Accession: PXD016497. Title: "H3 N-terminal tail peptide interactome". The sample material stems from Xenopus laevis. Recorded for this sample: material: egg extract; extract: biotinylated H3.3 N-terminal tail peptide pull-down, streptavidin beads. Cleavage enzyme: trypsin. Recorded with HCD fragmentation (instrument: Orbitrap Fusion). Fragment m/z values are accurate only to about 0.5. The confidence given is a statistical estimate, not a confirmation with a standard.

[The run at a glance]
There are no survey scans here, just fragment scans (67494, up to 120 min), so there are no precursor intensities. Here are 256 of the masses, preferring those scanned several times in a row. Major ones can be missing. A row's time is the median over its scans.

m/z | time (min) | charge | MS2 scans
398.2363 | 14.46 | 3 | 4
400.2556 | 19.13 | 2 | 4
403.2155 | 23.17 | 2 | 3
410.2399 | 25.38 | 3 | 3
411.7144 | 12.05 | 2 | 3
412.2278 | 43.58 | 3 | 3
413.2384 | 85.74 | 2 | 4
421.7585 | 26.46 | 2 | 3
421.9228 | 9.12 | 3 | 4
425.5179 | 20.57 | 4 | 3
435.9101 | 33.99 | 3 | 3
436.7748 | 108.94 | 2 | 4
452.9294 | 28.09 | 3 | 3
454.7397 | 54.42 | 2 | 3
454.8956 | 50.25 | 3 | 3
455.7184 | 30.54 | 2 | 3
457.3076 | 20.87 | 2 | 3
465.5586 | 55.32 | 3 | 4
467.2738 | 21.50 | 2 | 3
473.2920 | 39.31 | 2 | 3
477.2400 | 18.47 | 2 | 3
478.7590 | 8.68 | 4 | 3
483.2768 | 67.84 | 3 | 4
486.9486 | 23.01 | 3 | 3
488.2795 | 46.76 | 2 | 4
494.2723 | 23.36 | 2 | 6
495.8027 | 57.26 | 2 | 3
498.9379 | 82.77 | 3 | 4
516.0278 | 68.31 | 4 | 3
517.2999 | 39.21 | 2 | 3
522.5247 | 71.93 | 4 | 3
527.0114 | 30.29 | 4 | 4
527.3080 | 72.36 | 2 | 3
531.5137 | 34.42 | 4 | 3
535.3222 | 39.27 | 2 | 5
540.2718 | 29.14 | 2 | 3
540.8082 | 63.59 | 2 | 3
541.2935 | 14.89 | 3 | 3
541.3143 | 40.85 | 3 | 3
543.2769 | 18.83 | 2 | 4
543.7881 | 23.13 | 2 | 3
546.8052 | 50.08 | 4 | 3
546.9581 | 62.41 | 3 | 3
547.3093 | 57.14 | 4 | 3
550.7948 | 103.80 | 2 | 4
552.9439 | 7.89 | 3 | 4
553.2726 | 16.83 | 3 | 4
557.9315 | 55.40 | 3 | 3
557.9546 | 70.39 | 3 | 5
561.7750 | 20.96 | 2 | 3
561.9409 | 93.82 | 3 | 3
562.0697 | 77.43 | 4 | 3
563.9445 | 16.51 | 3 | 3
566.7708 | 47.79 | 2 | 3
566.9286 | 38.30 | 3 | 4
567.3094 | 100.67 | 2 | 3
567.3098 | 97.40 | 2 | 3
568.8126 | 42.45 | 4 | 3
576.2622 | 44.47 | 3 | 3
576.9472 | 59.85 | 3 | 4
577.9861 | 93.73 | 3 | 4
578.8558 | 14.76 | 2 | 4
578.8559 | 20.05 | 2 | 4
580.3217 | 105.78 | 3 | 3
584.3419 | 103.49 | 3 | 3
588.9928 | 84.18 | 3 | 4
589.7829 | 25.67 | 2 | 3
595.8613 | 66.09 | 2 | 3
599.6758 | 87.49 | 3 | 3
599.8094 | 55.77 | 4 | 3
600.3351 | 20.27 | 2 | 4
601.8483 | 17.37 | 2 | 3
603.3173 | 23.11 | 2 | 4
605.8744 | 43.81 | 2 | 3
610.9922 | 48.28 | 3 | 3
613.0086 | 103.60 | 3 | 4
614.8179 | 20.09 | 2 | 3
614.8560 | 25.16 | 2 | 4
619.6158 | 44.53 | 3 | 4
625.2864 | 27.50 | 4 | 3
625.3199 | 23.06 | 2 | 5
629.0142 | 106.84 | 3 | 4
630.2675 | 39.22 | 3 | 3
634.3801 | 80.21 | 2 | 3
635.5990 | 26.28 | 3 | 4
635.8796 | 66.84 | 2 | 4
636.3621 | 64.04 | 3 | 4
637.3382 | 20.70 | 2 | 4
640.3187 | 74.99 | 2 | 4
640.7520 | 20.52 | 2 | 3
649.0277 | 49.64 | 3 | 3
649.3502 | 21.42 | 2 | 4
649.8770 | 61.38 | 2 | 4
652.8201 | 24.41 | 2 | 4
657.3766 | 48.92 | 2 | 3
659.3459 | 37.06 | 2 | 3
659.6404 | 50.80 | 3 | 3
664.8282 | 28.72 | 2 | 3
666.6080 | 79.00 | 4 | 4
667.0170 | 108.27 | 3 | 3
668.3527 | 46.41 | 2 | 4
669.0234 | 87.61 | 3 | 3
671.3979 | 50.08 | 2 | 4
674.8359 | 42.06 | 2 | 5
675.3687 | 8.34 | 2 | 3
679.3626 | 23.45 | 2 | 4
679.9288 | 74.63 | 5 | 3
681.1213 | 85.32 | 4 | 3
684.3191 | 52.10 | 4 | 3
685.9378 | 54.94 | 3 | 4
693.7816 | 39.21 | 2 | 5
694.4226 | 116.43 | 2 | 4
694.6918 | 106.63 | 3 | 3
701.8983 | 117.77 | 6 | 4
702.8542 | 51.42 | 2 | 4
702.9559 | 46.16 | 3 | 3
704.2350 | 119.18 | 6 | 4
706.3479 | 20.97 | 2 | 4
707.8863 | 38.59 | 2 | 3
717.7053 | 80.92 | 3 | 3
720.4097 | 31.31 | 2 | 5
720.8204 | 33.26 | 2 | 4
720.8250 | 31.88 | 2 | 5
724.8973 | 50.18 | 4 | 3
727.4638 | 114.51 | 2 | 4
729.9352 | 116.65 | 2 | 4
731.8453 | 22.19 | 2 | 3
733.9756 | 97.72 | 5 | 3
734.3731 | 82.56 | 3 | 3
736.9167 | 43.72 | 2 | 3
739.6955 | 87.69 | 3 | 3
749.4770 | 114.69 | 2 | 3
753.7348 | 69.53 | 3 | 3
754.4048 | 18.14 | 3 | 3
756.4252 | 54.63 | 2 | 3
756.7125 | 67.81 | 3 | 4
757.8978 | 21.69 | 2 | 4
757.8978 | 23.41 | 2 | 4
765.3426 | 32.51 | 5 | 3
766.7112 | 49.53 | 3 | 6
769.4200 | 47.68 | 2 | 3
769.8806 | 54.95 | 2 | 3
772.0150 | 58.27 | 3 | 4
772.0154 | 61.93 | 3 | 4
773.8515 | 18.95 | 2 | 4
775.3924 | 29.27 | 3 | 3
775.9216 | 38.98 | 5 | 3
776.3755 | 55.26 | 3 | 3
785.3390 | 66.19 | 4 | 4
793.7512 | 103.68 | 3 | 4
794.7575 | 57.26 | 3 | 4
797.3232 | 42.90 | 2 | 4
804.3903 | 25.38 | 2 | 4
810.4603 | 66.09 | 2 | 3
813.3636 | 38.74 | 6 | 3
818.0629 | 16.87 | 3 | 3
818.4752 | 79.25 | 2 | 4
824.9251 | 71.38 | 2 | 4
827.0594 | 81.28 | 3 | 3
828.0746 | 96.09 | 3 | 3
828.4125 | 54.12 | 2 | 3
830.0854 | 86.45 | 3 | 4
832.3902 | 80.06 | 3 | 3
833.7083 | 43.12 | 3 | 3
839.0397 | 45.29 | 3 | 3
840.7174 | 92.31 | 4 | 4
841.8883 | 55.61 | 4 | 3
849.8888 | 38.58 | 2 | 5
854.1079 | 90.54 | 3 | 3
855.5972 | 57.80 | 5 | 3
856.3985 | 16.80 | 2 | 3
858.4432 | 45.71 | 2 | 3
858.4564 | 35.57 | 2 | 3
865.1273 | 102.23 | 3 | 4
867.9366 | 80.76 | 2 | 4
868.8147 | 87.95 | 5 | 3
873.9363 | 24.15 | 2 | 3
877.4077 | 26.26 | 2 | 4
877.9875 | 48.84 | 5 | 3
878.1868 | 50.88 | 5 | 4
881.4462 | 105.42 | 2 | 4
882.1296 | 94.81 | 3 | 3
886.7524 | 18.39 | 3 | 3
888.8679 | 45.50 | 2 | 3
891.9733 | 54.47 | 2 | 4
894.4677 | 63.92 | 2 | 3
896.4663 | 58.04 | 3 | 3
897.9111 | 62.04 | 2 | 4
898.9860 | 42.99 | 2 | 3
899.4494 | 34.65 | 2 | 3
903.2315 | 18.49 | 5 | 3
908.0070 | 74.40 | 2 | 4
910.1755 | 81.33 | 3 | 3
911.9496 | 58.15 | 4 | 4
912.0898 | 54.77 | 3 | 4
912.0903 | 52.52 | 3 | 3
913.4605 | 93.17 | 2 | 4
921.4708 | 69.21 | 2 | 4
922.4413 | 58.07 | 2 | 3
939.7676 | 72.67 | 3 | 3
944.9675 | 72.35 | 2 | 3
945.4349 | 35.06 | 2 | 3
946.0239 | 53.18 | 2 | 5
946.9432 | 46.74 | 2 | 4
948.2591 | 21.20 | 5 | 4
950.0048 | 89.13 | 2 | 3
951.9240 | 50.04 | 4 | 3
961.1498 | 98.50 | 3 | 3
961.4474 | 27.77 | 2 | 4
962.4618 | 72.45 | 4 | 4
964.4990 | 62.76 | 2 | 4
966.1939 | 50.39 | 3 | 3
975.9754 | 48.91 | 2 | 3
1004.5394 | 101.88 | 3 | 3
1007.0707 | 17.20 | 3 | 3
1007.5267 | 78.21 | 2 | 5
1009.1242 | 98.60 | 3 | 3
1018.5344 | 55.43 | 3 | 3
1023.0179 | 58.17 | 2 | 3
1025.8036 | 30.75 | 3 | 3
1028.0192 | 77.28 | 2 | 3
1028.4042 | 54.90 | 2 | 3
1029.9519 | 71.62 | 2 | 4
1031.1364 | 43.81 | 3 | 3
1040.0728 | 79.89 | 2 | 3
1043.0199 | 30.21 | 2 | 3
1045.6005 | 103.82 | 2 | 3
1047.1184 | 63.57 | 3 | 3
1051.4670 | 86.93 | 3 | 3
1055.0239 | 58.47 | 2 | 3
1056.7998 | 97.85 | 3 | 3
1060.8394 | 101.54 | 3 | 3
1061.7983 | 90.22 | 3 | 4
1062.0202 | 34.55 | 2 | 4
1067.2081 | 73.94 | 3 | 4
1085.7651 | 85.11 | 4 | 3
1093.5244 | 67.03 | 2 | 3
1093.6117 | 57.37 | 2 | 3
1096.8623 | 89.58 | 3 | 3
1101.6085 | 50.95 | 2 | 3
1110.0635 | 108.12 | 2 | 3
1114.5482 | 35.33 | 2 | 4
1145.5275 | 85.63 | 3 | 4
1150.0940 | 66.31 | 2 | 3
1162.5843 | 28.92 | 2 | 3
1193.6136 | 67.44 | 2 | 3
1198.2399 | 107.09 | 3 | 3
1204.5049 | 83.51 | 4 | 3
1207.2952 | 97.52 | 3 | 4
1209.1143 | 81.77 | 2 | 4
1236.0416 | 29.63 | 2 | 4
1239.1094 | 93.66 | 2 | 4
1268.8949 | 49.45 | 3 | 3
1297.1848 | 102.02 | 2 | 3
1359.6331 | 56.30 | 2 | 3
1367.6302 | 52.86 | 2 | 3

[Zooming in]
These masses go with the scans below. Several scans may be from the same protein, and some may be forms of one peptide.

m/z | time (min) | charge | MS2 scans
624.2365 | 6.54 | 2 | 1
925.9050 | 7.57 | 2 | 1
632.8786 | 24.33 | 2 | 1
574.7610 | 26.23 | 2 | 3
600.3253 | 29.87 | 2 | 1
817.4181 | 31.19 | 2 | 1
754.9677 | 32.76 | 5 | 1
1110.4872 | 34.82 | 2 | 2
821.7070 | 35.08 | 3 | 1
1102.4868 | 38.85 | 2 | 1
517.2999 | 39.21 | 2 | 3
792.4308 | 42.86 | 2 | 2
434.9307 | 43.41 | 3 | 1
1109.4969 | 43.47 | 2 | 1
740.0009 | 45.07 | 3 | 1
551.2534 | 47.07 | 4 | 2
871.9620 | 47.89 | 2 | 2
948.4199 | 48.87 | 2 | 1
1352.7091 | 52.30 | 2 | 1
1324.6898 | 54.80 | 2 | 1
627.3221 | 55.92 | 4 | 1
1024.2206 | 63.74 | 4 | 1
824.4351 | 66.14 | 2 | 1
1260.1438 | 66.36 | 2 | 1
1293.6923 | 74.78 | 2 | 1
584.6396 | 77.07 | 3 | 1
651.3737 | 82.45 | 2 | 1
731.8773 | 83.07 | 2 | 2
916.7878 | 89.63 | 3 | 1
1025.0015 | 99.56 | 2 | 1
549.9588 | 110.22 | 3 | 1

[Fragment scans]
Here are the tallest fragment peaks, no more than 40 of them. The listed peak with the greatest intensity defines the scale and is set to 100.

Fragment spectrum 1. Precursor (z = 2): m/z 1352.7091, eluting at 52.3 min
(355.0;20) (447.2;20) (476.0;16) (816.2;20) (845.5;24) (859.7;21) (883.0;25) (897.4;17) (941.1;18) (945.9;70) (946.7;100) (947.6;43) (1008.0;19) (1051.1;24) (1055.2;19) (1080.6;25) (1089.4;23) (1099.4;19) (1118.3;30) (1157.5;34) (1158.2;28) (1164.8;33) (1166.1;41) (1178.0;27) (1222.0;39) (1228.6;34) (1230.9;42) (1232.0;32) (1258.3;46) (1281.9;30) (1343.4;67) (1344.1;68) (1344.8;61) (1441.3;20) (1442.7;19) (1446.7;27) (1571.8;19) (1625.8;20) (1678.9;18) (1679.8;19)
Putative peptide: AGDEPGVTLGQPHLSRQDLATLNVSK via the M+1 peak, 0.85; or none of these, 0.15
Source protein: protein-synthesizing GTPase (eif2s3.S, Q7ZY57)
Ions assigned:
- b4-H2O, 355.0
- y4, 447.2
- y8, 845.5
- b10, 897.4
- y20++, 1089.4
- y22++, 1166.1
- y23++, 1230.9
- precursor-H2O++, 1343.4
- precursor-NH3++, 1344.1
- b15-NH3, 1442.7
- y15, 1678.9
- y15 isotope, 1679.8

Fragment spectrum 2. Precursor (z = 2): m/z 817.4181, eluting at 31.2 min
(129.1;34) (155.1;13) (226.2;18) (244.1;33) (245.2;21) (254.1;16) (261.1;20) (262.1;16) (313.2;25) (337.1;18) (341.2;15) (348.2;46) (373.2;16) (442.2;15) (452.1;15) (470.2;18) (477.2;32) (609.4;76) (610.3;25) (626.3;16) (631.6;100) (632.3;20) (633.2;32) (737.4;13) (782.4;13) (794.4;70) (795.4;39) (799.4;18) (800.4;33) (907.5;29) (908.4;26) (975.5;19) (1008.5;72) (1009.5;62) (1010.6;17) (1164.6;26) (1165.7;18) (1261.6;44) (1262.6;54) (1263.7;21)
Putative peptide: AGDEPGVTLGQPHLSR, 0.99
Source protein: protein-synthesizing GTPase (eif2s3.S, Q7ZY57)
Ions assigned:
- b2, 129.1
- b3-H2O, 226.2
- b3, 244.1
- y2, 262.1
- b4, 373.2
- a5, 442.2
- b5-H2O, 452.1
- b5, 470.2
- y5, 609.4
- y5 isotope, 610.3
- b7, 626.3
- y12++, 631.6
- y6, 737.4
- y15++, 782.4
- y7, 794.4
- y7 isotope, 795.4
- y8, 907.5
- y9, 1008.5
- y11, 1164.6
- y11 isotope, 1165.7
- y12, 1261.6

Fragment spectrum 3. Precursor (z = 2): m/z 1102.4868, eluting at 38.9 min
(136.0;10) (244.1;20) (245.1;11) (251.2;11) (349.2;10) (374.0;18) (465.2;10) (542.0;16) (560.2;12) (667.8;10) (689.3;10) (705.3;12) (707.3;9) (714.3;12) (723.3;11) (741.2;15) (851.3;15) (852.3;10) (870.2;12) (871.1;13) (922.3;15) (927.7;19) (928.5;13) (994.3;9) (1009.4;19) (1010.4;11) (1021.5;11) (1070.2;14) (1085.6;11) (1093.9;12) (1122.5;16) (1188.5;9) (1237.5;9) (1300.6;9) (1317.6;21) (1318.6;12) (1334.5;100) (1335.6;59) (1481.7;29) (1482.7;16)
Putative peptide: YSVDEEFPDLSAHNNHMAK, 0.99
Source protein: a variant or close relative of creatine kinase (ckb.S, A0A8J1LPR8)
Ions assigned:
- b2, 251.2
- y3, 349.2
- b4, 465.2
- y12++, 667.8
- b6-H2O, 705.3
- y6, 714.3
- b6, 723.3
- y13++, 741.2
- y7, 851.3
- b7, 870.2
- y8, 922.3
- y9, 1009.4
- y9 isotope, 1010.4
- y10, 1122.5
- y11, 1237.5
- y12-NH3, 1317.6
- y12-NH3 isotope, 1318.6
- y12, 1334.5
- y12 isotope, 1335.6
- y13, 1481.7
- y13 isotope, 1482.7

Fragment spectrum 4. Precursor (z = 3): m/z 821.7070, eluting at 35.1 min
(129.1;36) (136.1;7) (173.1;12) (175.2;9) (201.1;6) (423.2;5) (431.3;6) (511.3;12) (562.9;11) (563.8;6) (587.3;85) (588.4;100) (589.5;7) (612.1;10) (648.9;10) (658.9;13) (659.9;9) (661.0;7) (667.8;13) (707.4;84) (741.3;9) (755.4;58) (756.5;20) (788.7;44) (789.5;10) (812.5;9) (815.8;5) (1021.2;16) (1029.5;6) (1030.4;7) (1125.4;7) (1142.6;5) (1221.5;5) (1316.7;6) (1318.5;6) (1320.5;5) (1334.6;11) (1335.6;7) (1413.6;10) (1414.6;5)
Against scan 3, the neutral mass is about 259.14 Da heavier. The peaks in common include that scan's y12, y12++ and y13++.
Putative peptide: MKYSVDEEFPDLSAHNNHMAK, 0.60; or none of these, 0.40
Source protein: a variant or close relative of creatine kinase (ckb.S, A0A8J1LPR8), if the peptide is right
Ions assigned:
- y1-H2O, 129.1
- Y immonium, 136.1
- y3++, 175.2
- y2-NH3, 201.1
- b3, 423.2
- y12-H2O++, 658.9
- y12++, 667.8
- b6-NH3, 707.4
- y13++, 741.3
- precursor-H2O+++, 815.8
- y18++, 1021.2
- y12-H2O, 1316.7
- y12, 1334.6
- y12 isotope, 1335.6

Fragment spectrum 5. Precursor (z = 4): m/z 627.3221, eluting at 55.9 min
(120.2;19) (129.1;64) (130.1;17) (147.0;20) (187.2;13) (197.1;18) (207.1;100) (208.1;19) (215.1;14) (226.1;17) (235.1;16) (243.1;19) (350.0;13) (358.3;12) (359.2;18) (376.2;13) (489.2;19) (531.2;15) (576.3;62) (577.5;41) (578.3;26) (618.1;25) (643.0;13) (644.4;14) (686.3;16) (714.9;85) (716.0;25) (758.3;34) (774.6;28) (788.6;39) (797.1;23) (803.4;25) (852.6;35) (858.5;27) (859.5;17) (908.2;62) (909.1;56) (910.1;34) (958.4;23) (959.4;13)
Putative peptide: SFDVNKPGCEVDDLKGGVAGGSILK via the M+1 peak, 0.98
Source protein: protein-synthesizing GTPase (eif2s3.S, Q7ZY57)
Ions assigned:
- F immonium, 120.2
- y1-H2O, 129.1
- y1, 147.0
- y3++, 187.2
- a2, 207.1
- b2, 235.1
- y2-NH3, 243.1
- b3, 350.0
- y15++, 714.9
- b7, 788.6
- b16++, 852.6
- y10, 858.5
- y19++, 908.2

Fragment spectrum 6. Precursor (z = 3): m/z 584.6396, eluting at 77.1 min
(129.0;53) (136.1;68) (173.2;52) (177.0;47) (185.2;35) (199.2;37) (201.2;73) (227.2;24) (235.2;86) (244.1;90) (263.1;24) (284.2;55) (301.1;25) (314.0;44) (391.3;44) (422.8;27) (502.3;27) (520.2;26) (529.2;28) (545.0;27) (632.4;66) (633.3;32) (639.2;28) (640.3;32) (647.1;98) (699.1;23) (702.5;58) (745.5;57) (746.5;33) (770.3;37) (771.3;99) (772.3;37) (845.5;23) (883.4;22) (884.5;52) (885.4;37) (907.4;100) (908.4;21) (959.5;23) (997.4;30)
Putative peptide: EAMQGFEDVIIKFPK, 0.99
Source protein: Mitochondrial import receptor subunit TOM70 (tomm70.S, Q6PAZ0)
Ions assigned:
- y1-H2O, 129.0
- b2, 201.2
- y2-NH3, 227.2
- y2, 244.1
- y3, 391.3
- y7++, 422.8
- y4-NH3, 502.3
- y9++, 545.0
- y5, 632.4
- y5 isotope, 633.3
- y11++, 647.1
- y6, 745.5
- y6 isotope, 746.5
- y8, 959.5

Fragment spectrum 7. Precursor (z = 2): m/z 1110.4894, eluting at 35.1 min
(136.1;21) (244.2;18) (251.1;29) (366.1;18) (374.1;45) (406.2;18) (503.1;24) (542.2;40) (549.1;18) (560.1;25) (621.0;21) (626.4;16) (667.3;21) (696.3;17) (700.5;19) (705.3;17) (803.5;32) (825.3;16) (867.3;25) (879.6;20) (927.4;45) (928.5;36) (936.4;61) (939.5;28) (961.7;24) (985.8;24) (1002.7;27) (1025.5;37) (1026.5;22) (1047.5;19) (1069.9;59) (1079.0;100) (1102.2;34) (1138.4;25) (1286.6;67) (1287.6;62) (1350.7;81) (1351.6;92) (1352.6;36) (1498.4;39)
Relative to scan 3, the neutral mass is about 16.01 Da heavier. The peaks in common include scan 3's b2. Shifted by that mass: scan 3's y7 to 867.3, y9 to 1025.5, y10 to 1138.4, y12 to 1350.7.
Putative peptide: YSVDEEFPDLSAHNNHM(ox)AK, 0.90
Source protein: a variant or close relative of creatine kinase (ckb.S, A0A8J1LPR8)
Ions assigned:
- b2, 251.1
- b6-H2O, 705.3
- y7, 867.3
- y16++, 936.4
- a8, 939.5
- y17++, 985.8
- y9, 1025.5
- y9 isotope, 1026.5
- y10, 1138.4
- y12, 1350.7

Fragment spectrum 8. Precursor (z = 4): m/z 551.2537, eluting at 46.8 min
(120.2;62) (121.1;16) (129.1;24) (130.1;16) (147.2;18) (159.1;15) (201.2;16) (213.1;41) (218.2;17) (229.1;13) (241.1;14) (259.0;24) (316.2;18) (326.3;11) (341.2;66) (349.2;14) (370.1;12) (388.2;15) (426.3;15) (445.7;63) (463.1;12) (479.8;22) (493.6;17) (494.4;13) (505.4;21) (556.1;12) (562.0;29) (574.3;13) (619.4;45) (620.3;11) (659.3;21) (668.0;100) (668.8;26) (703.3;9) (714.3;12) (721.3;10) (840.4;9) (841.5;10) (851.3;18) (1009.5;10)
Putative peptide: FSVEEEFPDLSAHNNHMAK, 0.99
Source protein: creatine kinase (ckb.S, A0A8J1LPR8)
Ions assigned:
- F immonium, 120.2
- y1-H2O, 129.1
- y1, 147.2
- y2-NH3, 201.2
- y2, 218.2
- b3-H2O, 316.2
- y3, 349.2
- y7++, 426.3
- y12+++, 445.7
- b4, 463.1
- y9++, 505.4
- y10++, 562.0
- b5-H2O, 574.3
- y11++, 619.4
- y12++, 668.0
- b6-H2O, 703.3
- y6, 714.3
- b6, 721.3
- a7, 840.4
- y7, 851.3
- y9, 1009.5

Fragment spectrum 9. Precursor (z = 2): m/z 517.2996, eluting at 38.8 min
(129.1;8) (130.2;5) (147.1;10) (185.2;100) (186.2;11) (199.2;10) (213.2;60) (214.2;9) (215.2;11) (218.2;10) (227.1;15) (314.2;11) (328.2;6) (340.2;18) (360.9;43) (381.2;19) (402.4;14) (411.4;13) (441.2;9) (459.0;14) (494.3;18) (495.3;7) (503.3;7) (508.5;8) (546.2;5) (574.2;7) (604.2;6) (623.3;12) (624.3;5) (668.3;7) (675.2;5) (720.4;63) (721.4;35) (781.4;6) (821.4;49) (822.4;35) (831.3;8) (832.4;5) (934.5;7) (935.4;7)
Putative peptide: VLTPELYAK, 0.99
Source protein: creatine kinase (ckb.S, A0A8J1LPR8)
Ions assigned:
- y1-H2O, 129.1
- y1, 147.1
- a2, 185.2
- b2, 213.2
- y2, 218.2
- b3, 314.2
- y6++, 360.9
- y3, 381.2
- y7-H2O++, 402.4
- y7++ or b4, 411.4
- y8-H2O++, 459.0
- y4, 494.3
- y4 isotope, 495.3
- precursor-H2O++, 508.5
- y5, 623.3
- y5 isotope, 624.3
- y6, 720.4
- y6 isotope, 721.4
- y7, 821.4
- y8, 934.5

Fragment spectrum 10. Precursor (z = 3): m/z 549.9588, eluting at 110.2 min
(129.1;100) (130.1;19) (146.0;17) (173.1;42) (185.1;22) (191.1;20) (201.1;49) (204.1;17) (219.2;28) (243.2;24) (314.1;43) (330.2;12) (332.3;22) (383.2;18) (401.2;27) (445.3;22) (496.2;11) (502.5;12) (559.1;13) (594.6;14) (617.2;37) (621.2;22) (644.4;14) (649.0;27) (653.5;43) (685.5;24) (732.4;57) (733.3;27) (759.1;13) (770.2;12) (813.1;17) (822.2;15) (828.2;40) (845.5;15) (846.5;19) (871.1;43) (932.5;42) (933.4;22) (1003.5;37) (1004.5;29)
Putative peptide: MSIEALASLDGDLKGK, 0.99
Source protein: creatine kinase (ckb.S, A0A8J1LPR8)
Ions assigned:
- y1-H2O, 129.1
- a2, 191.1
- b2-H2O, 201.1
- y2, 204.1
- b2, 219.2
- b3-H2O or y3-H2O, 314.1
- y3, 332.3
- y4, 445.3
- y10++, 502.5
- y11++, 559.1
- y12++, 594.6
- y6, 617.2
- y7, 732.4
- y7 isotope, 733.3
- y15++, 759.1
- y8, 845.5
- y9, 932.5
- y9 isotope, 933.4
- y10, 1003.5
- y10 isotope, 1004.5

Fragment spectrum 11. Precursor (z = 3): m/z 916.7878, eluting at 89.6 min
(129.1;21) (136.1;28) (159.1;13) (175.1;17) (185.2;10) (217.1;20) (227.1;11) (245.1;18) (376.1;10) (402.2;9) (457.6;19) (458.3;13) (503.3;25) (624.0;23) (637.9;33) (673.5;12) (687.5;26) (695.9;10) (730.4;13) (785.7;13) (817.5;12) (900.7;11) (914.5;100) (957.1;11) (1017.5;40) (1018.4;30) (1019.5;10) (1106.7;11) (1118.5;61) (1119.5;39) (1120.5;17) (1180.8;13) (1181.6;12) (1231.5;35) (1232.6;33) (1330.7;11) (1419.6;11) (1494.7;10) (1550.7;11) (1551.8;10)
Putative peptide: GSPFMWNQHLGYVLTCPSNLGTGLR, 0.99
Source protein: a variant or close relative of creatine kinase (ckb.S, A0A8J1LPR8)
Ions assigned:
- Y immonium, 136.1
- W immonium, 159.1
- y1, 175.1
- y5, 503.3
- y7, 730.4
- y8, 817.5
- y9, 914.5
- y10, 1017.5
- y10 isotope, 1018.4
- y11, 1118.5
- y11 isotope, 1119.5
- y21++, 1180.8
- y12 or b23++, 1231.5
- y13, 1330.7
- y15, 1550.7
- y15 isotope, 1551.8

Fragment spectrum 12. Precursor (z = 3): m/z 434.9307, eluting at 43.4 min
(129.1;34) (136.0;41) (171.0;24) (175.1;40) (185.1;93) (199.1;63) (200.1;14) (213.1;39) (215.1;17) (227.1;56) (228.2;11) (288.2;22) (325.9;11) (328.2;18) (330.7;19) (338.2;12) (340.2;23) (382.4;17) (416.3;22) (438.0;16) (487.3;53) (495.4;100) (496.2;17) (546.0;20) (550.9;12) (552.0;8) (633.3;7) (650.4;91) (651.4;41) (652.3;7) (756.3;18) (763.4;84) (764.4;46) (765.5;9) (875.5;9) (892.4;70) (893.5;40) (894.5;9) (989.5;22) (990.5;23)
Against scan 9, this peptide measures about 269.19 Da heavier. Recurring here: that scan's b2. Moved by the same mass: scan 9's y1 to 416.3 (y3 here), y2 to 487.3 (y4 here), y3 to 650.4 (y5 here), y4 to 763.4 (y6 here), y5 to 892.4 (y7 here).
Putative peptide: VLTPELYAKLR, 0.99
Source protein: creatine kinase (ckb.S, A0A8J1LPR8)
Ions assigned:
- Y immonium, 136.0
- y1, 175.1
- a2, 185.1
- b2, 213.1
- y2, 288.2
- y5++, 325.9
- y8+++, 330.7
- y6++, 382.4
- y3, 416.3
- y7-H2O++, 438.0
- y4, 487.3
- y8++, 495.4
- y9++, 546.0
- y5-NH3, 633.3
- y5, 650.4
- y5 isotope, 651.4
- y6, 763.4
- y6 isotope, 764.4
- y7-NH3, 875.5
- y7, 892.4
- y7 isotope, 893.5
- y8, 989.5

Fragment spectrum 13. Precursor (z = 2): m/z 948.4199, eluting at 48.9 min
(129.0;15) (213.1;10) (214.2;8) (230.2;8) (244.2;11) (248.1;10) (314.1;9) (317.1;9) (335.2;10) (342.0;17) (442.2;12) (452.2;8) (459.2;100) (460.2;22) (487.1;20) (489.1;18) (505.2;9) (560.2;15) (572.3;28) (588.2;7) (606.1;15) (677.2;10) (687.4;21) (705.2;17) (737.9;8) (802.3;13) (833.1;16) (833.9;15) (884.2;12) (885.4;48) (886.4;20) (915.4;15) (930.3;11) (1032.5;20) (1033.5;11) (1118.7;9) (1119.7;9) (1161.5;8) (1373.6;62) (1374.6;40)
Putative peptide: SCGSSTPDEFPTDIPNTK, 0.99
Source protein: protein-synthesizing GTPase (eif2s3.S, Q7ZY57)
Ions assigned:
- y1-H2O, 129.0
- y2 or b3, 248.1
- b4-H2O, 317.1
- b4, 335.2
- y4-NH3, 442.2
- y4, 459.2
- y4 isotope, 460.2
- b6-H2O, 505.2
- y5, 572.3
- y6, 687.4
- y13++, 737.9
- y8, 885.4
- y8 isotope, 886.4
- y9, 1032.5
- y9 isotope, 1033.5
- y10, 1161.5
- y12, 1373.6
- y12 isotope, 1374.6

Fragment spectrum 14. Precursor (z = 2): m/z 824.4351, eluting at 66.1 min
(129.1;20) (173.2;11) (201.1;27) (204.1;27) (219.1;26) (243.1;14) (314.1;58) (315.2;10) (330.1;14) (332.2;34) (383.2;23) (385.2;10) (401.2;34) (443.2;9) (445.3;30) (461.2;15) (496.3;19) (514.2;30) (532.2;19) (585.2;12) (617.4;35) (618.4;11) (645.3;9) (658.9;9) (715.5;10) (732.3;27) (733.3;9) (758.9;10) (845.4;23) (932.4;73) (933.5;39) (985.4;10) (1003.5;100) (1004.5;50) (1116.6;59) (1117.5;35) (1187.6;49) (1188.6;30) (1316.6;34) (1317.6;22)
The same neutral mass as scan 10, in a different charge state, but 44 min earlier. Shared peaks include that scan's y3, y4, y6, y7, y8, y9, y10 and y15++.
Putative peptide: MSIEALASLDGDLKGK, 0.99
Source protein: creatine kinase (ckb.S, A0A8J1LPR8)
Ions assigned:
- y1-H2O, 129.1
- b2-H2O, 201.1
- y2, 204.1
- b2, 219.1
- b3-H2O or y3-H2O, 314.1
- y3, 332.2
- b4-H2O, 443.2
- y4, 445.3
- b4, 461.2
- b5-H2O, 514.2
- b5, 532.2
- y6, 617.4
- y6 isotope, 618.4
- b6, 645.3
- y13++, 658.9
- y14++, 715.5
- y7, 732.3
- y7 isotope, 733.3
- y15++, 758.9
- y8, 845.4
- y9, 932.4
- y9 isotope, 933.5
- y10-H2O, 985.4
- y10, 1003.5
- y10 isotope, 1004.5
- y11, 1116.6
- y11 isotope, 1117.5
- y12, 1187.6
- y12 isotope, 1188.6
- y13, 1316.6
- y13 isotope, 1317.6

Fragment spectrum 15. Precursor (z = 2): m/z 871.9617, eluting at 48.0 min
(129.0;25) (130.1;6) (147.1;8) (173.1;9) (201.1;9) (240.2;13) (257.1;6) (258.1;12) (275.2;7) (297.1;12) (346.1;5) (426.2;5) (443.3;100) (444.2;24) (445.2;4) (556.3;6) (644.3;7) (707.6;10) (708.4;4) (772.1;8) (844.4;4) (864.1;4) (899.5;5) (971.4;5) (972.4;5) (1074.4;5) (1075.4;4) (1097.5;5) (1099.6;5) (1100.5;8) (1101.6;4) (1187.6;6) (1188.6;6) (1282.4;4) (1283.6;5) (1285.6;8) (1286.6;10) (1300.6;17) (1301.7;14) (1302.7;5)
Putative peptide: SLEKGESIDDLIPAQK, 0.99
Source protein: a variant or close relative of creatine kinase (ckb.S, A0A8J1LPR8)
Ions assigned:
- y1-H2O, 129.0
- y1, 147.1
- a2, 173.1
- b2, 201.1
- y2-H2O, 257.1
- y2-NH3, 258.1
- y2, 275.2
- y3, 346.1
- y4-NH3, 426.2
- y4, 443.3
- y4 isotope, 444.2
- y5, 556.3
- b6, 644.3
- y13++, 707.6
- y14++, 772.1
- b8, 844.4
- y8, 899.5
- b10, 1074.4
- b10 isotope, 1075.4
- y10, 1099.6
- b11, 1187.6
- b12-NH3, 1283.6
- y12, 1285.6
- b12, 1300.6
- b12 isotope, 1301.7

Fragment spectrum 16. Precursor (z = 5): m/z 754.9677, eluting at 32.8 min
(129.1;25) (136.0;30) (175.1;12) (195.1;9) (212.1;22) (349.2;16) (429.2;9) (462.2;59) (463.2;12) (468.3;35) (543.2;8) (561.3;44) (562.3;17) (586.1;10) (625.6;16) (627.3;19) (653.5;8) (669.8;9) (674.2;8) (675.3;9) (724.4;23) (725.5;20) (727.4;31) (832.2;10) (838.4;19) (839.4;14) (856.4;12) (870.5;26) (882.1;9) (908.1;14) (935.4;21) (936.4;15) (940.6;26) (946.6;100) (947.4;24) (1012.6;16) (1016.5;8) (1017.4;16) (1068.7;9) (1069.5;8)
Putative peptide: HGGYKPTDQHKTDLNSENLKGGDDLDPNYVLSSR, 0.99
Source protein: creatine kinase (ckb.S, A0A8J1LPR8)
Ions assigned:
- Y immonium, 136.0
- y1, 175.1
- b2, 195.1
- y3, 349.2
- b8++, 429.2
- y4, 462.2
- y4 isotope, 463.2
- y8++, 468.3
- b5, 543.2
- y5, 561.3
- y5 isotope, 562.3
- b11++, 625.6
- y6, 724.4
- y7, 838.4
- b8, 856.4
- y8, 935.4
- y8 isotope, 936.4
- b28+++, 1016.5
- b19++, 1068.7

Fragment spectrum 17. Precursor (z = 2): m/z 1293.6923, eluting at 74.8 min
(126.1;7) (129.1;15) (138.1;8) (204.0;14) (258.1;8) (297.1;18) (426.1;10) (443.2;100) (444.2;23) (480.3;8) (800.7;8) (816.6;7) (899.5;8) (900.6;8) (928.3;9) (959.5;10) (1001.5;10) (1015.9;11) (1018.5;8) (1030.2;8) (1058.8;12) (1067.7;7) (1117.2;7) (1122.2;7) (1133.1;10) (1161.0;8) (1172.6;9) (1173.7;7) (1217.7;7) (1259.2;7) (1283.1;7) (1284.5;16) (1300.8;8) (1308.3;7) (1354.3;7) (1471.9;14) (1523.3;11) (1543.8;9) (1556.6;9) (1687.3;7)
Putative peptide: LLVEMEKSLEKGESIDDLIPAQK via the M+1 peak, 0.60; or none of these, 0.40
Source protein: a variant or close relative of creatine kinase (ckb.S, A0A8J1LPR8), if the peptide is right
Ions assigned:
- y1-H2O, 129.1
- y2-NH3, 258.1
- y4-NH3, 426.1
- y4, 443.2
- y4 isotope, 444.2
- y8, 899.5
- b10, 1172.6
- b10 isotope, 1173.7
- precursor-H2O++, 1284.5
- b11, 1300.8
- b14-NH3, 1556.6

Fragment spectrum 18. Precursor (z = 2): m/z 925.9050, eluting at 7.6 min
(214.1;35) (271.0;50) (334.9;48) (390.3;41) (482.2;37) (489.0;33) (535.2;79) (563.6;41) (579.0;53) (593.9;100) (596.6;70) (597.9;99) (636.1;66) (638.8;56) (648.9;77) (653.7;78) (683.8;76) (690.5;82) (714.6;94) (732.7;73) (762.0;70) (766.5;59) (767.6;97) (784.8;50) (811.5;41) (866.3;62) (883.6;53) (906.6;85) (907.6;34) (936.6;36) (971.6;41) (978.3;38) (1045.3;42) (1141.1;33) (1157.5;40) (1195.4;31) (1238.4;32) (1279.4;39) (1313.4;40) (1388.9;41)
Putative peptide: none found

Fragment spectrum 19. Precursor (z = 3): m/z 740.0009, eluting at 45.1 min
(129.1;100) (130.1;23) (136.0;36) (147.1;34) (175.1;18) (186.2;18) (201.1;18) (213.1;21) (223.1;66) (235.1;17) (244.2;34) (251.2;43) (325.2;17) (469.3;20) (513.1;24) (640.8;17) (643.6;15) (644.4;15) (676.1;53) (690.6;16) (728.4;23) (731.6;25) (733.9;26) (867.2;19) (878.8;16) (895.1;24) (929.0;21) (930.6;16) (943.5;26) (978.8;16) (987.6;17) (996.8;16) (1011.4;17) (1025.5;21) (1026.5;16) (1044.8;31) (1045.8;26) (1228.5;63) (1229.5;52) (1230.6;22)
Against scan 8, the neutral mass is about 16.00 Da heavier. The peaks in common include that scan's y1. Moved by the same mass, divided by the ion's charge: that scan's y7 to 867.2, y9 to 1025.5, y9++ to 513.1, y12++ to 676.1.
Putative peptide: FSVEEEFPDLSAHNNHM(ox)AK, 0.90
Source protein: creatine kinase (ckb.S, A0A8J1LPR8)
Ions assigned:
- y1-H2O, 129.1
- y1, 147.1
- y2-NH3, 201.1
- b2, 235.1
- y9++, 513.1
- b11++, 640.8
- y12++, 676.1
- precursor-H2O+++, 733.9
- y7, 867.2
- y15++, 878.8
- y9, 1025.5
- y9 isotope, 1026.5

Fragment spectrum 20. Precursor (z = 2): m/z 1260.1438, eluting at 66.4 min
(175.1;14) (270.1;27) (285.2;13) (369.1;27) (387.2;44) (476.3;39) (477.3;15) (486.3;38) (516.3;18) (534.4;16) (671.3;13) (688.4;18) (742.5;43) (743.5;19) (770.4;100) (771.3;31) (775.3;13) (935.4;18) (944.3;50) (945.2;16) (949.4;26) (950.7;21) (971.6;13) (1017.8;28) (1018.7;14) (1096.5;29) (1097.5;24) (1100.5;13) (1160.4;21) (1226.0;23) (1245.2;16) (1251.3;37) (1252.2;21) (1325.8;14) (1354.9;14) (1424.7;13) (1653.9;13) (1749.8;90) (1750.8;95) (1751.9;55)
Putative peptide: VTSVVFHPSQELVFSSSPDSTIR, 0.99
Source protein: Pre-mRNA-processing factor 19 (LOC108697536, A0A1L8FFG3)
Ions assigned:
- y1, 175.1
- b3-H2O, 270.1
- b4-H2O, 369.1
- b4, 387.2
- y4, 476.3
- y4 isotope, 477.3
- b5, 486.3
- y6-NH3, 671.3
- y6, 688.4
- a7, 742.5
- b7, 770.4
- b7 isotope, 771.3
- y7, 775.3
- y17++, 944.3
- y9, 949.4
- y18++, 1017.8
- y10, 1096.5
- y10 isotope, 1097.5
- y21++, 1160.4
- precursor-H2O++, 1251.3
- y16, 1749.8
- y16 isotope, 1750.8

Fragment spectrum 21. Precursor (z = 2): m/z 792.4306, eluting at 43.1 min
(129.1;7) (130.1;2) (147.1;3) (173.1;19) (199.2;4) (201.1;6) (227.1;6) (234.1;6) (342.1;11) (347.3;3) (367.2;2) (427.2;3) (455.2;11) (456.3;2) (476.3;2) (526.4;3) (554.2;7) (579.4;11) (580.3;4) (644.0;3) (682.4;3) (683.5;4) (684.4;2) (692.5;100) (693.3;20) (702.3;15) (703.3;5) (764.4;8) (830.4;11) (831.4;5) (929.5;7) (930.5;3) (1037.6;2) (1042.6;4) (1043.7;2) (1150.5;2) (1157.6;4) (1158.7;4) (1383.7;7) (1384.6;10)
Putative peptide: TVPEDLVKPEELSK, 0.99
Source protein: Pre-mRNA-processing factor 19 (LOC108697536, A0A1L8FFG3)
Ions assigned:
- y1-H2O, 129.1
- y1, 147.1
- a2, 173.1
- b2, 201.1
- y2, 234.1
- y3, 347.3
- b4, 427.2
- y4, 476.3
- y10++, 579.4
- y11++, 644.0
- y12-H2O++, 683.5
- y12++, 692.5
- y6, 702.3
- y6 isotope, 703.3
- y7, 830.4
- y7 isotope, 831.4
- y8, 929.5
- y8 isotope, 930.5
- y9, 1042.6
- y9 isotope, 1043.7
- y10, 1157.6
- y12, 1383.7

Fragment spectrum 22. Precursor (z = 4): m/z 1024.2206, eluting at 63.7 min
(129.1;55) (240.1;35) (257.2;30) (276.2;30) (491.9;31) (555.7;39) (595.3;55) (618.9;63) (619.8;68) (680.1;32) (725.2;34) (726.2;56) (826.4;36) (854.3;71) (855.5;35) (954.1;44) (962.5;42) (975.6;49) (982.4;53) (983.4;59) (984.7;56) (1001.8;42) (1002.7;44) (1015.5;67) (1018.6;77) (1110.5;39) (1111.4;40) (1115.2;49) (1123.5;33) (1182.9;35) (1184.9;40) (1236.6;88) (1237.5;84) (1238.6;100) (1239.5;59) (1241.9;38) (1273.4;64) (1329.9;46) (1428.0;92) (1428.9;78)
Putative peptide: RGSMYMQQQQPVLSTQDFNMAADIDPQNADVYHHR via the M+2 peak, 0.85; or none of these, 0.15
Source protein: Mitochondrial import receptor subunit TOM70 (tomm70.S, Q6PAZ0)
Ions assigned:
- a1, 129.1
- b8++, 491.9
- b9++, 555.7
- b5, 595.3
- y10++, 618.9
- b10++, 619.8
- b6, 726.2
- y6, 826.4
- b7, 854.3
- b7 isotope, 855.5
- b8, 982.4
- b9, 1110.5
- y19++, 1115.2
- y10, 1236.6
- y10 isotope, 1237.5
- b10, 1238.6
- b10 isotope, 1239.5
- y22++, 1273.4
- y23++, 1329.9
- y25++, 1428.0

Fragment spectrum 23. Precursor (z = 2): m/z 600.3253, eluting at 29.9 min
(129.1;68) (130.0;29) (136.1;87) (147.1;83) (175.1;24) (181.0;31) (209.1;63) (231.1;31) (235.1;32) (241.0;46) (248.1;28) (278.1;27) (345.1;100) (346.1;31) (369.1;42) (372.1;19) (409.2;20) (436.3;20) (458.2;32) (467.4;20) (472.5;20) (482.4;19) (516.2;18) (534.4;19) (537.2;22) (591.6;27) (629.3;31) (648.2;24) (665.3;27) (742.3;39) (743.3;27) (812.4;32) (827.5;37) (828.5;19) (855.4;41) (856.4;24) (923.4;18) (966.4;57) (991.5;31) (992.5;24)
Putative peptide: HAGSEFLLPTK, 0.99
Source protein: Centrosomal protein of 44 kDa (cep44, A2RVA7)
Ions assigned:
- y1-H2O, 129.1
- y1, 147.1
- a2, 181.0
- b2, 209.1
- y2-NH3, 231.1
- y2 or b3-H2O, 248.1
- y3, 345.1
- y4, 458.2
- precursor-H2O++, 591.6
- b6, 629.3
- b7, 742.3
- b8, 855.4
- b8 isotope, 856.4
- y9, 991.5
- y9 isotope, 992.5

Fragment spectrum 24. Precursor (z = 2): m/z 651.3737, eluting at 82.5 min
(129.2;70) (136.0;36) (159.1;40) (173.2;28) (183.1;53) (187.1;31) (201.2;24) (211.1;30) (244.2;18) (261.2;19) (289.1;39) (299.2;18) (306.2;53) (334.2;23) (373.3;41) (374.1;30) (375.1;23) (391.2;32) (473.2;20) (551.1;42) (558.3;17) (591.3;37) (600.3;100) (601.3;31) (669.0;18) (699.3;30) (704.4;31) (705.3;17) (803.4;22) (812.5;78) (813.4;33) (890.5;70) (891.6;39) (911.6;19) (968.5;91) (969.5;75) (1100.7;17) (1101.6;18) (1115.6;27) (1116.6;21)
Putative peptide: WFGVLVPQSLR, 0.98
Source protein: Vacuolar ATPase assembly protein VMA22 (XB5795058.S, A0A1L8EZQ4)
Ions assigned:
- a2, 306.2
- b2, 334.2
- y3, 375.1
- b3, 391.2
- b4-NH3, 473.2
- y10++, 558.3
- y5, 600.3
- y5 isotope, 601.3
- y6, 699.3
- y7, 812.5
- y7 isotope, 813.4
- y8, 911.6
- y9, 968.5
- y10, 1115.6
- y10 isotope, 1116.6

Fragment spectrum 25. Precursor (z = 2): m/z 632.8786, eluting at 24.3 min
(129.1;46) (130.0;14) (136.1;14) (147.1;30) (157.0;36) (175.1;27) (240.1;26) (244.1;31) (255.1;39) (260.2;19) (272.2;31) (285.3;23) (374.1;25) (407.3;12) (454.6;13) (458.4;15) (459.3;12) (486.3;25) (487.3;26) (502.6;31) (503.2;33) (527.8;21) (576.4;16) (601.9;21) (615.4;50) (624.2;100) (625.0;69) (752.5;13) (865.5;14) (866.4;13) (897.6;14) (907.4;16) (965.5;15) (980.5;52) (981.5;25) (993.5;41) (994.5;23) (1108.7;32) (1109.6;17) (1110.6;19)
Putative peptide: RQPVLSALQPR, 0.99
Source protein: Protein LSM14 homolog A-A (lsm14a-a, A0A8M2)
Ions assigned:
- a1, 129.1
- y1-H2O, 157.0
- y1, 175.1
- y2, 272.2
- b2, 285.3
- b5-H2O, 576.4
- precursor-H2O++, 624.2
- b7, 752.5
- b8, 865.5
- y9, 980.5
- y9 isotope, 981.5
- b9, 993.5
- b9 isotope, 994.5
- y10, 1108.7
- y10 isotope, 1109.6

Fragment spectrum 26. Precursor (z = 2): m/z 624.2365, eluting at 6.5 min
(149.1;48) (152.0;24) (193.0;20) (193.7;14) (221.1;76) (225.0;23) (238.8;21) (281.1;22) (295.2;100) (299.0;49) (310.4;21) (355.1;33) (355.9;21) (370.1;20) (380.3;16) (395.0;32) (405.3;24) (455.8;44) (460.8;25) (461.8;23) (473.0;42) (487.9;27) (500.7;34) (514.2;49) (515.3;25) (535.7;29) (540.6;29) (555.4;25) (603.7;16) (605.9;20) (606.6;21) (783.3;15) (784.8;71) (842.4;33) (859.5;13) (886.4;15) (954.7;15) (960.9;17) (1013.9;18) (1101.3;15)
Putative peptide: not identified

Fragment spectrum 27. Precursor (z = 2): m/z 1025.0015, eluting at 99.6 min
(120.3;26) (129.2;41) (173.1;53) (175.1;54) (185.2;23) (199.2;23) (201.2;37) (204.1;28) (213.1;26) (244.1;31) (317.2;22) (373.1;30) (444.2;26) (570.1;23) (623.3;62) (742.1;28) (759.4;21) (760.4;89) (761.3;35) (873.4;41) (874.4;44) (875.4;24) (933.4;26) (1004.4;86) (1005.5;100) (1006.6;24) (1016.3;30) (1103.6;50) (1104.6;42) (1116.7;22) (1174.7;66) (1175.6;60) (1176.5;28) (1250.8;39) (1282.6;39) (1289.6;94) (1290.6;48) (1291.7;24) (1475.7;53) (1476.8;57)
Putative peptide: SLQDEWDAVMLHSFTLR via the M+1 peak, 0.99
Source protein: Pre-mRNA-processing factor 19 (LOC108697536, A0A1L8FFG3)
Ions assigned:
- F immonium, 120.3
- a2, 173.1
- y1, 175.1
- b2, 201.2
- b4, 444.2
- y5, 623.3
- b6, 759.4
- y6, 760.4
- y6 isotope, 761.3
- y7, 873.4
- b7, 874.4
- b7 isotope, 875.4
- y8, 1004.4
- y9, 1103.6
- y9 isotope, 1104.6
- y10, 1174.7
- y10 isotope, 1175.6
- y11, 1289.6
- y11 isotope, 1290.6
- y12, 1475.7
- y12 isotope, 1476.8

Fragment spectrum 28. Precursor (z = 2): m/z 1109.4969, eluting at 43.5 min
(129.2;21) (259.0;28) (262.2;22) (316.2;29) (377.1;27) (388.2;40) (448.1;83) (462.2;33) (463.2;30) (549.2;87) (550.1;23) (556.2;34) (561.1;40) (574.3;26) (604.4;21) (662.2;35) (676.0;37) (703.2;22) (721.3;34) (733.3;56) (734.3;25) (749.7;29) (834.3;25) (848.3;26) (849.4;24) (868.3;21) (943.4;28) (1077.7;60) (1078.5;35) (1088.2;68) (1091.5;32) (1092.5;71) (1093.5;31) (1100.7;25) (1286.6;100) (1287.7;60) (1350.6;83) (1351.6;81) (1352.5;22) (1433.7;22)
Putative peptide: FSVEEEFPDLSAHNNHM(ox)AK, 0.60; or none of these, 0.40
Source protein: creatine kinase (ckb.S, A0A8J1LPR8), if the peptide is right
Ions assigned:
- y1-H2O, 129.2
- b3-H2O, 316.2
- b5-H2O, 574.3
- y12++, 676.0
- b6-H2O, 703.2
- b6, 721.3
- y13++, 749.7
- b7, 868.3
- precursor-H2O++, 1100.7
- y12, 1350.6

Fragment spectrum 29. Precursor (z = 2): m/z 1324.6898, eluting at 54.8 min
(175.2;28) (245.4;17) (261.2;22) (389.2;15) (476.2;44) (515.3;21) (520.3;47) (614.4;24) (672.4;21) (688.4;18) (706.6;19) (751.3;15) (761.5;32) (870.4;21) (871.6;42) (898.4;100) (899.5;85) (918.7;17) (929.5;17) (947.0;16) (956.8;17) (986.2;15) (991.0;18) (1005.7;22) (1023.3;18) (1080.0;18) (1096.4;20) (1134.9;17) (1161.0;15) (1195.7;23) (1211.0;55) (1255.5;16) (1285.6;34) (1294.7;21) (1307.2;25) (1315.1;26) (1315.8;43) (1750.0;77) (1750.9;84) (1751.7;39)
Putative peptide: KVTSVVFHPSQELVFSSSPDSTIR via the M+1 peak, 0.85; or none of these, 0.15
Source protein: Pre-mRNA-processing factor 19 (LOC108697536, A0A1L8FFG3)
Ions assigned:
- y1, 175.2
- y3, 389.2
- y4, 476.2
- b5, 515.3
- b6, 614.4
- y6, 688.4
- b7, 761.5
- a8, 870.4
- b8, 898.4
- y10, 1096.4
- y11, 1195.7
- y22++ or b11, 1211.0
- precursor-H2O++, 1315.1
- y16, 1750.0
- y16 isotope, 1750.9

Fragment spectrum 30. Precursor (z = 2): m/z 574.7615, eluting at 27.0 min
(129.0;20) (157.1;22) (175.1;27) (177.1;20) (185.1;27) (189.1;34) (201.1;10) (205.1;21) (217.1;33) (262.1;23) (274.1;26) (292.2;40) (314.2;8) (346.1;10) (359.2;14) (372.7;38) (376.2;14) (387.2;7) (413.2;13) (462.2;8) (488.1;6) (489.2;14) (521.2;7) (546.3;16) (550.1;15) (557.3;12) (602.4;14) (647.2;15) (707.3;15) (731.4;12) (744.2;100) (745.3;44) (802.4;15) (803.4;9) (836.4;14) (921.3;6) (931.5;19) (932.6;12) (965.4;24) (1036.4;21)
Putative peptide: GFSLPPHC(triox)SR, 0.90
Source protein: creatine kinase (ckb.S, A0A8J1LPR8)
Ions assigned:
- y1-H2O, 157.1
- y1, 175.1
- a2, 177.1
- b2, 205.1
- y2, 262.1
- b3-H2O, 274.1
- b3, 292.2
- y6++, 372.7
- b4-H2O, 387.2
- y3, 413.2
- b9++, 488.1
- y9++, 546.3
- y4, 550.1
- y5, 647.2
- y6, 744.2
- y6 isotope, 745.3

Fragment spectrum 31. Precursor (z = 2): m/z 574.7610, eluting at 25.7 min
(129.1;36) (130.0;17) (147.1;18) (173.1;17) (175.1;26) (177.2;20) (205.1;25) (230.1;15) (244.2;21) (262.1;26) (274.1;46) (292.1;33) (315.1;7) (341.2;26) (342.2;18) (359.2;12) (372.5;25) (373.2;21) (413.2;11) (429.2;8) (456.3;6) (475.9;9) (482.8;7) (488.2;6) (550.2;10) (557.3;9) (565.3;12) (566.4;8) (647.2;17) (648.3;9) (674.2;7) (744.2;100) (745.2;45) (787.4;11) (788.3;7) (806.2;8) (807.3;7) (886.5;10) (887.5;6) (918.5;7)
Same precursor as scan 30. Recurring here: that scan's b3, y1, y2, y3, y4, y5, y6 and y6++.
Putative peptide: GFSLPPHC(triox)SR, 0.90
Source protein: creatine kinase (ckb.S, A0A8J1LPR8)
Ions assigned:
- y1, 175.1
- a2, 177.2
- b2, 205.1
- y2-H2O, 244.2
- y2, 262.1
- b3-H2O, 274.1
- b3, 292.1
- y5-H2O++, 315.1
- y6++, 373.2
- y3, 413.2
- y7++, 429.2
- y4, 550.2
- y5, 647.2
- y5 isotope, 648.3
- y6, 744.2
- y6 isotope, 745.2

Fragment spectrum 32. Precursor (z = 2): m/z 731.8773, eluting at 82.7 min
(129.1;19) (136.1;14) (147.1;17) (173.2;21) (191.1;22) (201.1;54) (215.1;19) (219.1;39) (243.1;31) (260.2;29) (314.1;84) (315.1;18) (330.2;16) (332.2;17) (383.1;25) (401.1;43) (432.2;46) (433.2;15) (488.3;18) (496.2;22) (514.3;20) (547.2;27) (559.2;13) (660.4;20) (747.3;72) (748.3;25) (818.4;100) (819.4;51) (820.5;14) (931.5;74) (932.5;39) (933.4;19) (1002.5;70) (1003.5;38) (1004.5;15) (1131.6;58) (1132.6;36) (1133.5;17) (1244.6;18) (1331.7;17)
Relative to scan 10, the neutral mass is about 185.11 Da lighter. Recurring here: that scan's b2. Moved by the same mass: scan 10's y3 to 147.1 (y1 here), y4 to 260.2 (y2 here), y6 to 432.2 (y4 here), y7 to 547.2 (y5 here), y8 to 660.4 (y6 here).
Putative peptide: MSIEALASLDGDLK, 0.99
Source protein: creatine kinase (ckb.S, A0A8J1LPR8)
Ions assigned:
- y1-H2O, 129.1
- y1, 147.1
- a2, 191.1
- b2-H2O, 201.1
- b2, 219.1
- y2-NH3, 243.1
- y2, 260.2
- b3-H2O, 314.1
- b3, 332.2
- y4, 432.2
- b5-H2O, 514.3
- y5, 547.2
- y6, 660.4
- y7, 747.3
- y7 isotope, 748.3
- y8, 818.4
- y8 isotope, 819.4
- y9, 931.5
- y9 isotope, 932.5
- y10, 1002.5
- y10 isotope, 1003.5
- y11, 1131.6
- y11 isotope, 1132.6
- y12, 1244.6
- y13, 1331.7

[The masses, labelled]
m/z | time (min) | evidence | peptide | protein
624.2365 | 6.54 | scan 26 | unassigned | -
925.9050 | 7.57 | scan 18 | unassigned | -
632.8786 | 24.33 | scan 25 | RQPVLSALQPR | lsm14a-a
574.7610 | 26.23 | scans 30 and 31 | GFSLPPHC(triox)SR | ckb.S
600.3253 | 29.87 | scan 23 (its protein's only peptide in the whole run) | HAGSEFLLPTK | cep44 (rests on one peptide)
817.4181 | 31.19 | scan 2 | AGDEPGVTLGQPHLSR | eif2s3.S
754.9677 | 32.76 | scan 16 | HGGYKPTDQHKTDLNSENLKGGDDLDPNYVLSSR | ckb.S
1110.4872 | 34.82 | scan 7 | YSVDEEFPDLSAHNNHM(ox)AK | a variant or close relative of ckb.S
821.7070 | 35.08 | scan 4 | MKYSVDEEFPDLSAHNNHMAK (uncertain) | a variant or close relative of ckb.S, if the peptide is right
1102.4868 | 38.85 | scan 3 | YSVDEEFPDLSAHNNHMAK | a variant or close relative of ckb.S
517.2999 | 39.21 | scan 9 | VLTPELYAK | ckb.S
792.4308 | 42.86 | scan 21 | TVPEDLVKPEELSK | Pre-mRNA-processing factor 19 (A0A1L8FFG3)
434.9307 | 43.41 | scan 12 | VLTPELYAKLR | ckb.S
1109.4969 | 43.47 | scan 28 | FSVEEEFPDLSAHNNHM(ox)AK (uncertain) | ckb.S, if the peptide is right
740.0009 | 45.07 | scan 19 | FSVEEEFPDLSAHNNHM(ox)AK | ckb.S
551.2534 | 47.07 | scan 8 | FSVEEEFPDLSAHNNHMAK | ckb.S
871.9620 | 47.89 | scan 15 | SLEKGESIDDLIPAQK | a variant or close relative of ckb.S
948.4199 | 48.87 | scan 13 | SCGSSTPDEFPTDIPNTK | eif2s3.S
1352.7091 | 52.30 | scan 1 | AGDEPGVTLGQPHLSRQDLATLNVSK via the M+1 peak | eif2s3.S
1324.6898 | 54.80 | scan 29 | KVTSVVFHPSQELVFSSSPDSTIR via the M+1 peak | Pre-mRNA-processing factor 19 (A0A1L8FFG3)
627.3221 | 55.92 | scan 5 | SFDVNKPGCEVDDLKGGVAGGSILK via the M+1 peak | eif2s3.S
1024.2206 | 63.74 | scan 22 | RGSMYMQQQQPVLSTQDFNMAADIDPQNADVYHHR via the M+2 peak | tomm70.S
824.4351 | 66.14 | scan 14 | MSIEALASLDGDLKGK | ckb.S
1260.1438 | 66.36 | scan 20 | VTSVVFHPSQELVFSSSPDSTIR | Pre-mRNA-processing factor 19 (A0A1L8FFG3)
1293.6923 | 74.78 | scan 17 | LLVEMEKSLEKGESIDDLIPAQK via the M+1 peak (uncertain) | a variant or close relative of ckb.S, if the peptide is right
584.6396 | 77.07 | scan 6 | EAMQGFEDVIIKFPK | tomm70.S
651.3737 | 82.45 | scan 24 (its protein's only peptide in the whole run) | WFGVLVPQSLR | Vacuolar ATPase assembly protein VMA22 (A0A1L8EZQ4) (rests on one peptide)
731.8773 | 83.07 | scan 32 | MSIEALASLDGDLK | ckb.S
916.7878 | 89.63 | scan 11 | GSPFMWNQHLGYVLTCPSNLGTGLR | a variant or close relative of ckb.S
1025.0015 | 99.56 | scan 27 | SLQDEWDAVMLHSFTLR via the M+1 peak | Pre-mRNA-processing factor 19 (A0A1L8FFG3)
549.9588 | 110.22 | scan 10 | MSIEALASLDGDLKGK | ckb.S

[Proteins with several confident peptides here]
- Scans 1, 2, 5 and 13: 4 peptides of protein-synthesizing GTPase (eif2s3.S, Q7ZY57). These scans cover residues 2-27, 104-121 and 261-285 of its 472 residues.
- Scans 3, 7, 8, 9, 10, 11, 12, 14, 15, 16, 19, 30, 31 and 32: 10 peptides of creatine kinase (ckb.S, A0A8J1LPR8) or of its close relatives. Scans 4, 17 and 28 may belong here too.
- Scans 6 and 22: 2 peptides of Mitochondrial import receptor subunit TOM70 (tomm70.S, Q6PAZ0). These scans cover residues 341-375 and 428-442 of its 576 residues.
- Scans 20, 21, 27 and 29: 4 peptides of Pre-mRNA-processing factor 19 (LOC108697536, A0A1L8FFG3). These scans cover residues 77-93, 193-206 and 266-289 of its 504 residues.